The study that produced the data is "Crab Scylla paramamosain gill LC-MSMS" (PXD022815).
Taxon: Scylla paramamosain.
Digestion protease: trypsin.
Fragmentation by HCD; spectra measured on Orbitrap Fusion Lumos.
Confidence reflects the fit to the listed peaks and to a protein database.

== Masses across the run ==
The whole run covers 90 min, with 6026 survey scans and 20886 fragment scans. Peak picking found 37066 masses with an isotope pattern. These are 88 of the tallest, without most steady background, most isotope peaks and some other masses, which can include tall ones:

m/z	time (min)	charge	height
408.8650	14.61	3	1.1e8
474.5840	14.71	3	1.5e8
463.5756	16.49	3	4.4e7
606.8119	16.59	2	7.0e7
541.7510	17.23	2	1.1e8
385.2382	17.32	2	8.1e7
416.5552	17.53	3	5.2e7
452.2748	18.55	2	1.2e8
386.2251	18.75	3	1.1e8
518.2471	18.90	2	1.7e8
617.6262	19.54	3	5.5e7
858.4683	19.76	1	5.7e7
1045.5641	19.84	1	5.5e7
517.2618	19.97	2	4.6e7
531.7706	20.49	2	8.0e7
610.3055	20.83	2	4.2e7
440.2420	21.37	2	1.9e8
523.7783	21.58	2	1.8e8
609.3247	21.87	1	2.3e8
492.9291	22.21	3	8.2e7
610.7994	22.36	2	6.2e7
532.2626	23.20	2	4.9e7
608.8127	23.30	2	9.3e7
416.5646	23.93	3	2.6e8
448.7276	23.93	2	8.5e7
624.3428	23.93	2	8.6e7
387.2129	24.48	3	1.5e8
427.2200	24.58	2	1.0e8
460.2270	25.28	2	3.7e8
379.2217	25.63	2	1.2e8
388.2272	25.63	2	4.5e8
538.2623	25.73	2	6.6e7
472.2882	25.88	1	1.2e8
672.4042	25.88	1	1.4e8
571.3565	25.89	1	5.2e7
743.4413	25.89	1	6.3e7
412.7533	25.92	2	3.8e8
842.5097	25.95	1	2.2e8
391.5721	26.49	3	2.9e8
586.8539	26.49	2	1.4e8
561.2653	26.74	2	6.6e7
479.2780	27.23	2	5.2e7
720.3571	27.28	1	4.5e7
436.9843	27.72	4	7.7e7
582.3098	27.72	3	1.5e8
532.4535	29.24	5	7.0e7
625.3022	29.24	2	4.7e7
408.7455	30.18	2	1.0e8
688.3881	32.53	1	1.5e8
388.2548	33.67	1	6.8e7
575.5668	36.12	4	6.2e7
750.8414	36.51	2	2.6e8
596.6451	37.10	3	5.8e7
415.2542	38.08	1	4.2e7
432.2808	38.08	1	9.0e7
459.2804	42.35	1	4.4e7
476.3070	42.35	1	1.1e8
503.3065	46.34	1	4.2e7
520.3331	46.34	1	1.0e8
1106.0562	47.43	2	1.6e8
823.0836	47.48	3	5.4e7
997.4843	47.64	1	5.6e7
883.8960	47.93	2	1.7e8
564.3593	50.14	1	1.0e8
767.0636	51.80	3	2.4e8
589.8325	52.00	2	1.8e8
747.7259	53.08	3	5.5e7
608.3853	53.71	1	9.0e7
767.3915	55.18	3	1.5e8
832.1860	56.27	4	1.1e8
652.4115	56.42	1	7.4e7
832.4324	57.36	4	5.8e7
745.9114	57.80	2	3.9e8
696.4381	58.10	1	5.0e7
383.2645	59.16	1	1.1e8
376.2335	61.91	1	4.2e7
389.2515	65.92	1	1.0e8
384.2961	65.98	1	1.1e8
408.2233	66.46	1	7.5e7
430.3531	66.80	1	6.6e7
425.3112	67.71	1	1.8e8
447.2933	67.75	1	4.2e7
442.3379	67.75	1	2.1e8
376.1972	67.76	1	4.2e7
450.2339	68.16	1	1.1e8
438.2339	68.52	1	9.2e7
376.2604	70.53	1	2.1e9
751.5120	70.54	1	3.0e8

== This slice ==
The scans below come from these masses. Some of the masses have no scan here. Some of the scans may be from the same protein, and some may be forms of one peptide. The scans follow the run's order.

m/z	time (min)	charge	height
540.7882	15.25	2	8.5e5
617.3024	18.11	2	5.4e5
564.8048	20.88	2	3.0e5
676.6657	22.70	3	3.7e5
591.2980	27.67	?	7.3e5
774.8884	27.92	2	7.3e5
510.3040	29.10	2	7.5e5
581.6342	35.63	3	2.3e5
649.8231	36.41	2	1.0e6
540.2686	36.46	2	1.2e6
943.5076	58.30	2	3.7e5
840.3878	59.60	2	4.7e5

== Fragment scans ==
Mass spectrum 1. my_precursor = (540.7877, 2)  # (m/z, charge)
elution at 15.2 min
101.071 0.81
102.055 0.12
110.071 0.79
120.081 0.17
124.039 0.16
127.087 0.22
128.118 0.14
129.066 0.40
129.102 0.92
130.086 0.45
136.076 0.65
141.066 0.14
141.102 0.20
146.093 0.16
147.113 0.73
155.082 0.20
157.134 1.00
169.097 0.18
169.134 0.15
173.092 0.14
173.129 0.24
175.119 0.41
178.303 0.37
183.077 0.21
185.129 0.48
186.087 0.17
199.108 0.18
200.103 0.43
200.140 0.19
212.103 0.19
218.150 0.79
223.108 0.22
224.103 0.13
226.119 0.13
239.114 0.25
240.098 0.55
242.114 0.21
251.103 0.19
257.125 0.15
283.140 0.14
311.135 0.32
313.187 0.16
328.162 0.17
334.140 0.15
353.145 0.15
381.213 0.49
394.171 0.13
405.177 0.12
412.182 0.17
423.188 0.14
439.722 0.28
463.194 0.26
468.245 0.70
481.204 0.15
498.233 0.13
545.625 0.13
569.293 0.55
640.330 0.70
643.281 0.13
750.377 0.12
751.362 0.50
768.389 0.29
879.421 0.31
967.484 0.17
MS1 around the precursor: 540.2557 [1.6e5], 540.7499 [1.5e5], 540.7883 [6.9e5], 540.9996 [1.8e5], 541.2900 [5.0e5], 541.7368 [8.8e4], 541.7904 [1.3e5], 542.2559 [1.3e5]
Peak identities: 147.113 [y1 +K] | 218.150 [y2 +A] | 381.213 [y3 +Y] | 468.245 [y4 +S] | 569.293 [y5 +T] | 640.330 [y6 +A] | 768.389 [y7 +Q] | 967.484 [y9 +AQ] | 185.129 [b2 +LA] | 313.187 [b3 +Q] | 129.102 [y1-H2O] | 130.086 [y1-NH3] | 200.140 [y2-H2O] | 750.377 [y7-H2O] | 751.362 [y7-NH3] | 879.421 [y8-NH3] | 439.722 [y8-H2O++] | 157.134 [a2] | 155.082 [AT-H2O internal] | 173.092 [AT internal] | 200.103 [AQ internal] | 223.108 [SY-CO internal] | 251.103 [SY internal] | 257.125 [QQ internal] | 328.162 [AQQ internal] | 423.188 [ATSY internal] | 101.071 [Imm-Q] | 136.076 [Imm-Y]
First choice: LAQQATSYAK - almost certain

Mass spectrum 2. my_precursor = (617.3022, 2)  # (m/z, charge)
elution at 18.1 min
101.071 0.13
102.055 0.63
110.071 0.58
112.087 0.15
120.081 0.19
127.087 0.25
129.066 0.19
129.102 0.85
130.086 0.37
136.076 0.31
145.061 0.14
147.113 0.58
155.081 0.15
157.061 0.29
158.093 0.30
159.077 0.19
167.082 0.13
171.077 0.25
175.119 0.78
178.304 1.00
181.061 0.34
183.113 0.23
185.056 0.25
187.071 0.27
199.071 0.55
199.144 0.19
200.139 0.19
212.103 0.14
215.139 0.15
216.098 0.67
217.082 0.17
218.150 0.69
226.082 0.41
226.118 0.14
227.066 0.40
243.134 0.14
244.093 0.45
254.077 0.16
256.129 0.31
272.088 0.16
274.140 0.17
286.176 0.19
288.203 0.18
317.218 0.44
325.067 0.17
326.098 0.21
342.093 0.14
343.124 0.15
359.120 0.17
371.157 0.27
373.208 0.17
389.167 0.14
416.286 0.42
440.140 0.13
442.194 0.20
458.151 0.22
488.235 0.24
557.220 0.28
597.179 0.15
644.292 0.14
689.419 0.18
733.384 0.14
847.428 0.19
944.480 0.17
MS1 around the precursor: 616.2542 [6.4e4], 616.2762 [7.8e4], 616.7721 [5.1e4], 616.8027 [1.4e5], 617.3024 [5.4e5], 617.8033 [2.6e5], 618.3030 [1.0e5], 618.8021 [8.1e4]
Peak identities: 147.113 [y1 +K] | 218.150 [y2 +A] | 317.218 [y3 +V] | 416.286 [y4 +V] | 689.419 [y7 +SSV] | 244.093 [b2 +NE] | 359.120 [b3 +D] | 129.102 [y1-H2O] | 130.086 [y1-NH3] | 200.139 [y2-H2O] | 226.082 [b2-H2O] | 227.066 [b2-NH3] | 342.093 [b3-NH3] | 216.098 [a2] | 256.129 [SSV-H2O internal] | 274.140 [SSV internal] | 286.176 [SVV internal] | 373.208 [SSVV internal] | 389.167 [DSSV internal] | 102.055 [Imm-E]
First choice: NEDADSSVVVAK - almost certain

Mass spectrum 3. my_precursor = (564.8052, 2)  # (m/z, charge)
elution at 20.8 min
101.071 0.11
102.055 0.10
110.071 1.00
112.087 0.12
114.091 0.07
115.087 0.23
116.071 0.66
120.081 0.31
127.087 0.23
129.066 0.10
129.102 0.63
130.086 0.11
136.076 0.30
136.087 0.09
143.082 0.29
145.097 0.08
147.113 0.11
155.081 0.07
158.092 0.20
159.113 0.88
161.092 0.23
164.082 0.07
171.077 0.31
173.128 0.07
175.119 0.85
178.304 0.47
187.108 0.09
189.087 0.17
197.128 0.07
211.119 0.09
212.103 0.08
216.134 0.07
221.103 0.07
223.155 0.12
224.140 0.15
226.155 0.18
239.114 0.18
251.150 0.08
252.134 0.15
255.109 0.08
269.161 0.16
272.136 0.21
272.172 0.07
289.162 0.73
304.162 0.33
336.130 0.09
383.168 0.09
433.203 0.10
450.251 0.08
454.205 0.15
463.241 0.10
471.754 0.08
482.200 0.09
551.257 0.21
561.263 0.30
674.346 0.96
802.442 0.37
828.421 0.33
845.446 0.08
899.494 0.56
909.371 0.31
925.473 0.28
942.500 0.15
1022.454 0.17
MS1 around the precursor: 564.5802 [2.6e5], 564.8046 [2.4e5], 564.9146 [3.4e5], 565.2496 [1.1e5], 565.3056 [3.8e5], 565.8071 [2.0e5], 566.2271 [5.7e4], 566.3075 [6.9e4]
Peak identities: 175.119 [y1 +R] | 304.162 [y2 +E] | 433.203 [y3 +E] | 561.263 [y4 +Q] | 674.346 [y5 +L] | 845.446 [y6 +K(carb)] | 942.500 [y7 +P] | 471.754 [y7++] | 187.108 [b2 +SV] | 158.092 [y1-NH3] | 828.421 [y6-NH3] | 925.473 [y7-NH3] | 463.241 [y7-NH3++] | 159.113 [a2] | 101.071 [Imm-Q] | 102.055 [Imm-E] | 112.087 [Imm-R-NH3]
First choice: SVPK(carb)LQEER - highly likely

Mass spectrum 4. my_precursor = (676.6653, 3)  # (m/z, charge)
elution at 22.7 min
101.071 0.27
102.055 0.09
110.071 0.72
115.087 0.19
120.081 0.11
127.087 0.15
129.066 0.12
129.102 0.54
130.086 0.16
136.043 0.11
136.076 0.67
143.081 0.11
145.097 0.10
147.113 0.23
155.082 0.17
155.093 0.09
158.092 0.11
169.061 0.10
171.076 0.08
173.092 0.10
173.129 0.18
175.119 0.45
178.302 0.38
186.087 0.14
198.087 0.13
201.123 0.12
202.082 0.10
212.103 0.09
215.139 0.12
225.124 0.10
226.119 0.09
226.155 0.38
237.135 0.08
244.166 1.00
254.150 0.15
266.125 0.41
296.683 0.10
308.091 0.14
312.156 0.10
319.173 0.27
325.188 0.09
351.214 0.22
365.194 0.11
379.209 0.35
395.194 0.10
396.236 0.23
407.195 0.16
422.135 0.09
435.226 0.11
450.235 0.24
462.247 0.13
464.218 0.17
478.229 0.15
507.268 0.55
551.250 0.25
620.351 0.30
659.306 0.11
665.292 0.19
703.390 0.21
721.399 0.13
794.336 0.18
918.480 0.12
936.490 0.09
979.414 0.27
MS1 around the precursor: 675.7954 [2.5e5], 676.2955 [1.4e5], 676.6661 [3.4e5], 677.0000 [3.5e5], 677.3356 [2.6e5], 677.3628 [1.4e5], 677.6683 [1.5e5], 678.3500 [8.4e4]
Peak identities: 147.113 [y1 +K] | 244.166 [y2 +P] | 407.195 [y3 +M(diox)] | 464.218 [y4 +G] | 551.250 [y5 +S] | 665.292 [y6 +N] | 794.336 [y7 +E] | 979.414 [y9 +GQ] | 143.081 [b2 +AA] | 379.209 [b4 +VH] | 507.268 [b5 +Q] | 620.351 [b6 +L] | 721.399 [b7 +T] | 936.490 [b9 +QS] | 129.102 [y1-H2O] | 130.086 [y1-NH3] | 226.155 [y2-H2O] | 703.390 [b7-H2O] | 918.480 [b9-H2O] | 115.087 [a2] | 351.214 [a4] | 158.092 [GQ-CO internal] | 173.129 [SL-CO internal] | 186.087 [GQ internal] | 201.123 [SL internal] | 202.082 [NS internal] | 215.139 [LT internal] | 237.135 [VH internal] | 266.125 [HQ internal] | 308.091 [SGM(diox) internal] | 365.194 [VHQ internal] | 422.135 [NSGM(diox) internal] | 101.071 [Imm-Q] | 102.055 [Imm-E] | 110.071 [Imm-H]
First choice: AAVHQLTQSLGQENSGM(diox)PK - highly likely

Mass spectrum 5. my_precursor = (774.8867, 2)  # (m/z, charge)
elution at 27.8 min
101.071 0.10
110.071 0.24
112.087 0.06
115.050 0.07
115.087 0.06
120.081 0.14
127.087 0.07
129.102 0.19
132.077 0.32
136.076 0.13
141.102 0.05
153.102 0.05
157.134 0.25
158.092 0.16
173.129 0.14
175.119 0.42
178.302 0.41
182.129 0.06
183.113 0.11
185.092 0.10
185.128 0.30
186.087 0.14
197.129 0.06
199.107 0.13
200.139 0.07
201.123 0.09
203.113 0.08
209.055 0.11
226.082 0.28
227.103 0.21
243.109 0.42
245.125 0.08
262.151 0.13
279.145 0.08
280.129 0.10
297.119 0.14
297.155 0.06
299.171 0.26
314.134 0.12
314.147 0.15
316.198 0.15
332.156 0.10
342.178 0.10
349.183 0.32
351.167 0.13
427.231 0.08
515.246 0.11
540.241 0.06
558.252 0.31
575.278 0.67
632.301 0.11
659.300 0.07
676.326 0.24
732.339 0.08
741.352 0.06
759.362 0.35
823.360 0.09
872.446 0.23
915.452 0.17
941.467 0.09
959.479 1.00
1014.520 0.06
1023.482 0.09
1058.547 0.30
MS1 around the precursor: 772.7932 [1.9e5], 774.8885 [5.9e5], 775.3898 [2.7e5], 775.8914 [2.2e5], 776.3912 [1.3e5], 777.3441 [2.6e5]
Peak identities: 175.119 [y1 +R] | 262.151 [y2 +S] | 349.183 [y3 +S] | 575.278 [y5 +PE] | 676.326 [y6 +T] | 823.360 [y7 +M(ox)] | 1023.482 [y9 +SL] | 185.128 [b2 +LA] | 299.171 [b3 +N] | 427.231 [b4 +Q] | 158.092 [y1-NH3] | 245.125 [y2-NH3] | 332.156 [y3-NH3] | 558.252 [y5-NH3] | 659.300 [y6-NH3] | 759.362 [y7-CH4SO] | 872.446 [y8-CH4SO] | 959.479 [y9-CH4SO] | 1058.547 [y10-CH4SO] | 157.134 [a2] | 314.134 [PES internal] | 314.147 [ANQ internal] | 342.178 [NQV internal] | 101.071 [Imm-Q] | 112.087 [Imm-R-NH3]
First choice: LANQVSLM(ox)TPESSR - almost certain

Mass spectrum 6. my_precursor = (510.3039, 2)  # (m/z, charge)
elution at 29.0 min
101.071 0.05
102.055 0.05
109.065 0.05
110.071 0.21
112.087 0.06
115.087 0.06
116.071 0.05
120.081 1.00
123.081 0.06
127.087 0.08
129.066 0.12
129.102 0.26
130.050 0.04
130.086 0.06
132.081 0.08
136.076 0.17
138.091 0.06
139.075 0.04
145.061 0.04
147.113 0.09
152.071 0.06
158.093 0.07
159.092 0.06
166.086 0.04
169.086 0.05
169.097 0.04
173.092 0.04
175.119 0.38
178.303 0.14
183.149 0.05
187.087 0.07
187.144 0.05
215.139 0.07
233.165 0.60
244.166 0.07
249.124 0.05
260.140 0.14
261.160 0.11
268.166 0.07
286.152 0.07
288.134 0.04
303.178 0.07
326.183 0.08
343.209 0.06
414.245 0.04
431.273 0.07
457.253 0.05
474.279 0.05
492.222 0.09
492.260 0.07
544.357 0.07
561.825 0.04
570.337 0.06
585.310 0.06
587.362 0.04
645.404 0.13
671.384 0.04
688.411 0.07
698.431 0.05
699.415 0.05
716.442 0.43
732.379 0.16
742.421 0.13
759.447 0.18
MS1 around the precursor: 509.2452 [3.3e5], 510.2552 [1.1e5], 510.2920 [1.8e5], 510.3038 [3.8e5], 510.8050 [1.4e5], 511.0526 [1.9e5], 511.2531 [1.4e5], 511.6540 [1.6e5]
Peak identities: 175.119 [y1 +R] | 303.178 [y2 +Q] | 474.279 [y3 +K(carb)] | 587.362 [y4 +L] | 688.411 [y5 +T] | 759.447 [y6 +A] | 261.160 [b2 +FI] | 158.093 [y1-NH3] | 286.152 [y2-NH3] | 457.253 [y3-NH3] | 570.337 [y4-NH3] | 671.384 [y5-NH3] | 742.421 [y6-NH3] | 699.415 [b6-H2O] | 414.245 [b7-H2O++] | 233.165 [a2] | 173.092 [AT internal] | 187.144 [TL-CO internal] | 215.139 [TL internal] | 101.071 [Imm-Q] | 112.087 [Imm-R-NH3] | 120.081 [Imm-F]
First choice: FIATLK(carb)QR - more likely than not

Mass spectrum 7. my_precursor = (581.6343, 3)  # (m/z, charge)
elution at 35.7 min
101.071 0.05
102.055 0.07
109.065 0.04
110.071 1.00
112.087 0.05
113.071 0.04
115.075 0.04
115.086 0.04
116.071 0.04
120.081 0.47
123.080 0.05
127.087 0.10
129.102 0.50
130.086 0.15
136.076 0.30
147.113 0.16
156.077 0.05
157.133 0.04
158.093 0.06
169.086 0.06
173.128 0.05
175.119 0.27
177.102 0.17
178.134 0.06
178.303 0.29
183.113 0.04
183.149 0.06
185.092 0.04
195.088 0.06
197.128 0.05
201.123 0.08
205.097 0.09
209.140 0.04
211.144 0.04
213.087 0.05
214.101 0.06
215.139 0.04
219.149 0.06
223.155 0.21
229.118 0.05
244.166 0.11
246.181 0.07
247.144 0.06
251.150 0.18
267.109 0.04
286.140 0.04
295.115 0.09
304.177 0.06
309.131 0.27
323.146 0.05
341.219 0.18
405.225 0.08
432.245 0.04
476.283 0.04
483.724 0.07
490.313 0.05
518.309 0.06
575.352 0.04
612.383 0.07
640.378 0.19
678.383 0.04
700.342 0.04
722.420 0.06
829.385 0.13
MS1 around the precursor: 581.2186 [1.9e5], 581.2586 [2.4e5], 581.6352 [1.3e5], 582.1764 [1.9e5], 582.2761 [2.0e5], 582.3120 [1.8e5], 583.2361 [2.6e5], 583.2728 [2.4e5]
Peak identities: 147.113 [y1 +K] | 246.181 [y2 +V] | 432.245 [y4 +GE] | 678.383 [y6 +FV] | 251.150 [b2 +HL] | 700.342 [b7] | 829.385 [b8 +E] | 483.724 [b9++ +H] | 129.102 [y1-H2O] | 130.086 [y1-NH3] | 304.177 [b3-H2O] | 223.155 [a2] | 286.140 [VGE internal] | 102.055 [Imm-E] | 110.071 [Imm-H] | 120.081 [Imm-F]
First choice: HLASSGFEHVFVGEVK - almost certain

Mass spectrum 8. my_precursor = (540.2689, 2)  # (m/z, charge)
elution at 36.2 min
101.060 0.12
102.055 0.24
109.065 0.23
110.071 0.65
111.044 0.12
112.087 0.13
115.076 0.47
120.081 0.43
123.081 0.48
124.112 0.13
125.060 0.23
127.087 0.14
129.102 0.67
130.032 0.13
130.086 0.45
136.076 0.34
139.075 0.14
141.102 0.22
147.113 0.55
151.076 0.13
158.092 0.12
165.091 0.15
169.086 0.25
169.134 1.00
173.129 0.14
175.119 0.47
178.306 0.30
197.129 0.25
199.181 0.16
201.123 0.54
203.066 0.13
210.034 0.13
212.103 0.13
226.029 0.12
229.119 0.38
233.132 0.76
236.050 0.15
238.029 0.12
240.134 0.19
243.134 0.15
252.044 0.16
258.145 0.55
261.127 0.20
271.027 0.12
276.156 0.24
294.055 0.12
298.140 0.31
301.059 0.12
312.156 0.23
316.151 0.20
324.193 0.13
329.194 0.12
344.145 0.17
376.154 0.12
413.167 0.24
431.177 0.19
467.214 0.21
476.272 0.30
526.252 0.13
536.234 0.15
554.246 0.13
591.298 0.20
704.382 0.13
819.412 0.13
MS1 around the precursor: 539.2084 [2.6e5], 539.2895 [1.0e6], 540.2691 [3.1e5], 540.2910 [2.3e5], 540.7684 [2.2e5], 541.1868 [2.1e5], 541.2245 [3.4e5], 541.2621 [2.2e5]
Peak identities: 147.113 [y1 +K] | 276.156 [y2 +E] | 476.272 [y4 +SL] | 591.298 [y5 +D] | 704.382 [y6 +I] | 819.412 [y7 +D] | 261.127 [b2 +M(ox)L] | 376.154 [b3 +D] | 129.102 [y1-H2O] | 130.086 [y1-NH3] | 258.145 [y2-H2O] | 197.129 [b2-CH4SO] | 312.156 [b3-CH4SO] | 233.132 [a2] | 298.140 [IDS-H2O internal] | 316.151 [IDS internal] | 344.145 [DID internal] | 431.177 [DIDS internal] | 102.055 [Imm-E]
First choice: M(ox)LDIDSLEK - almost certain

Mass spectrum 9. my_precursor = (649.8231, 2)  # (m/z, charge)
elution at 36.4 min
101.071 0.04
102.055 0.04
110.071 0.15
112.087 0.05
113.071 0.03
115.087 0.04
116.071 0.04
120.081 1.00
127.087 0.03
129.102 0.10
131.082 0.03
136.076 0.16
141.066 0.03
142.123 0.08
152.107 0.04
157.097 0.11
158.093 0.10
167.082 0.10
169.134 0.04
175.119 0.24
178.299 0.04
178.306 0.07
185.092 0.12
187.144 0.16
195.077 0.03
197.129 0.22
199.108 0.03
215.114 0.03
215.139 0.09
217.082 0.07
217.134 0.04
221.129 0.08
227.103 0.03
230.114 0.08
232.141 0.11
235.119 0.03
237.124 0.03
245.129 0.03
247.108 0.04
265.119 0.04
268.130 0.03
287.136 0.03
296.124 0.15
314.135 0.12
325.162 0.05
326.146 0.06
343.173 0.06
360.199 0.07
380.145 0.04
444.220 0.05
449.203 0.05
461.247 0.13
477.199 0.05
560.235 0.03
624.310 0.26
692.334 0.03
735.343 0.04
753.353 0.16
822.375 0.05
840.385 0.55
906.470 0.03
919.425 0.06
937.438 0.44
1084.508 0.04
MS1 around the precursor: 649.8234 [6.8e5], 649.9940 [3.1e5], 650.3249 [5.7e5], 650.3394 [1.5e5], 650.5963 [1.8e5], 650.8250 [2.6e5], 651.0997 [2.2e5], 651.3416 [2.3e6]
Peak identities: 175.119 [y1 +R] | 232.141 [y2 +G] | 360.199 [y3 +Q] | 461.247 [y4 +T] | 624.310 [y5 +Y] | 753.353 [y6 +E] | 840.385 [y7 +S] | 937.438 [y8 +P] | 1084.508 [y9 +F] | 215.139 [b2 +LT] | 158.093 [y1-NH3] | 215.114 [y2-NH3] | 343.173 [y3-NH3] | 444.220 [y4-NH3] | 735.343 [y6-H2O] | 822.375 [y7-H2O] | 919.425 [y8-H2O] | 197.129 [b2-H2O] | 187.144 [a2] | 157.097 [PS-CO internal] | 167.082 [PS-H2O internal] | 185.092 [PS internal] | 217.082 [SE internal] | 217.134 [FP-CO internal] | 230.114 [TQ internal] | 237.124 [YT-CO internal] | 245.129 [FP internal] | 247.108 [YT-H2O internal] | 265.119 [YT internal] | 287.136 [TQG internal] | 296.124 [PSE-H2O internal] | 314.135 [PSE internal] | 380.145 [SEY internal] | 477.199 [PSEY internal] | 101.071 [Imm-Q] | 102.055 [Imm-E] | 112.087 [Imm-R-NH3] | 120.081 [Imm-F] | 136.076 [Imm-Y]
First choice: LTFPSEYTQGR - almost certain

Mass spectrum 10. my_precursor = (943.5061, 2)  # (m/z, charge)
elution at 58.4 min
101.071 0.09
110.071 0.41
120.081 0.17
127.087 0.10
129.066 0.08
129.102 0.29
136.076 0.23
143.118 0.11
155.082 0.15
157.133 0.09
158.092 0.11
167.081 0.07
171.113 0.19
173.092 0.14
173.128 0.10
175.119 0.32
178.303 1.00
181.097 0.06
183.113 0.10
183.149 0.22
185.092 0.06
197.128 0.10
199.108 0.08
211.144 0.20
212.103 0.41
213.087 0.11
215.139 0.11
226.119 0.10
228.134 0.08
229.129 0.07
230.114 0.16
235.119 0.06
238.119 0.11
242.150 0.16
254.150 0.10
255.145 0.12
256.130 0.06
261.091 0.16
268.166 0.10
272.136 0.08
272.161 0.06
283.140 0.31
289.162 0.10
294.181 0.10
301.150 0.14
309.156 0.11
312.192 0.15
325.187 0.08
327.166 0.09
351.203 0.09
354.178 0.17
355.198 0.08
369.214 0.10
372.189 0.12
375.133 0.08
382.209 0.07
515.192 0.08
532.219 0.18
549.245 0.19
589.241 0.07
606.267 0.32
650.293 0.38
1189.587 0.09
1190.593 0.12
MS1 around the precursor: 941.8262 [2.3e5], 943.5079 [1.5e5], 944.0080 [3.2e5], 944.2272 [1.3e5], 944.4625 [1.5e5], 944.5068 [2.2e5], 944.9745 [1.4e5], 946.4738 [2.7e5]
Peak identities: 175.119 [y1 +R] | 289.162 [y2 +N] | 549.245 [y4 +PM(diox)] | 650.293 [y5 +T] | 1189.587 [y10] | 129.066 [b2 +GA] | 230.114 [b3 +T] | 301.150 [b4 +A] | 158.092 [y1-NH3] | 272.136 [y2-NH3] | 532.219 [y4-NH3] | 212.103 [b3-H2O] | 283.140 [b4-H2O] | 382.209 [b5-H2O] | 101.071 [a2] | 242.150 [AVA internal] | 254.150 [TAV-H2O internal] | 272.161 [TAV internal] | 294.181 [PIT-H2O internal] | 312.192 [PIT internal] | 375.133 [PM(diox)N internal] | 1190.593 [y10 iso1]
First choice: GATAVAILPITLDTPM(diox)NR - less likely

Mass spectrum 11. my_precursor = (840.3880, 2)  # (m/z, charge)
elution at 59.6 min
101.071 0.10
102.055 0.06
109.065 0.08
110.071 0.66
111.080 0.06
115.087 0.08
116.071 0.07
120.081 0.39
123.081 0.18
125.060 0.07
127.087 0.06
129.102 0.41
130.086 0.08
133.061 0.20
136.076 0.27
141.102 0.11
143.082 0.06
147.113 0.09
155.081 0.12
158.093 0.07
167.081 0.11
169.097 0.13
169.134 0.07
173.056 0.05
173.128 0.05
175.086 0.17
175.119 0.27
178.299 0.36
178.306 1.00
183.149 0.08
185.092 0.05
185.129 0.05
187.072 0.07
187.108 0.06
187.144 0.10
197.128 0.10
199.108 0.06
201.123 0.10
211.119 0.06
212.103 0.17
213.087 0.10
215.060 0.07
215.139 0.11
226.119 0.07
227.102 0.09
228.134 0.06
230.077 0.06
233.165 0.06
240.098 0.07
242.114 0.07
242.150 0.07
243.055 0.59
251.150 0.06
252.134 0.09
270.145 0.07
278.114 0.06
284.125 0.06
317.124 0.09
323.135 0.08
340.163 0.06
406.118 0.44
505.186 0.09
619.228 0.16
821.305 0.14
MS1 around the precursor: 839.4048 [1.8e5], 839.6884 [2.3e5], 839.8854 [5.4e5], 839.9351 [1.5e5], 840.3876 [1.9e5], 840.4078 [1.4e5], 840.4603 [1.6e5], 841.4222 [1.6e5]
Peak identities: no ion series assigned
First choice: unknown

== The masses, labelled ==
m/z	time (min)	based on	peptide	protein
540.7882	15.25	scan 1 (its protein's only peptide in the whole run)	LAQQATSYAK	Delta-aminolevulinic acid dehydratase (A0AAW0TQU1) (rests on one peptide)
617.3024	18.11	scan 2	NEDADSSVVVAK	Dihydropteridine reductase (A0AAW0UAF1)
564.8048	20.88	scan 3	SVPK(carb)LQEER	Proteasome subunit alpha type (A0AAW0USB6)
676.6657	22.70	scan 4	AAVHQLTQSLGQENSGM(diox)PK	Dihydropteridine reductase (A0AAW0UAF1)
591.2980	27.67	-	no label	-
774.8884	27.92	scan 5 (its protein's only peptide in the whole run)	LANQVSLM(ox)TPESSR	Cubilin (A0AAW0URK2) (rests on one peptide)
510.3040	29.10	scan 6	FIATLK(carb)QR (uncertain)	Proteasome subunit alpha type (A0AAW0USB6), if the peptide is right
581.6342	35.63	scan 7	HLASSGFEHVFVGEVK	EndoU domain-containing protein (A0AAW0T6K4)
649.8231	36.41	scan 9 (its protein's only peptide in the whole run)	LTFPSEYTQGR	Signal peptidase complex subunit 3 (A0AAW0SSY1) (rests on one peptide)
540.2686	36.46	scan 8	M(ox)LDIDSLEK	Proteasome subunit alpha type (A0AAW0USB6)
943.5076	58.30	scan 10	GATAVAILPITLDTPM(diox)NR (only a guess)	Dihydropteridine reductase (A0AAW0UAF1), if the peptide is right
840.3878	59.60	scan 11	no label	-

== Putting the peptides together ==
- Scans 2 and 4: 2 peptides of Dihydropteridine reductase (O3P69_005204, A0AAW0UAF1). These scans cover residues 69-80 and 179-197 of its 267 residues. Scan 10 may belong here too.
- Scans 3 and 8: 2 peptides of Proteasome subunit alpha type (O3P69_001052, A0AAW0USB6). These scans cover residues 52-60 and 222-230 of its 250 residues. Scan 6 may belong here too.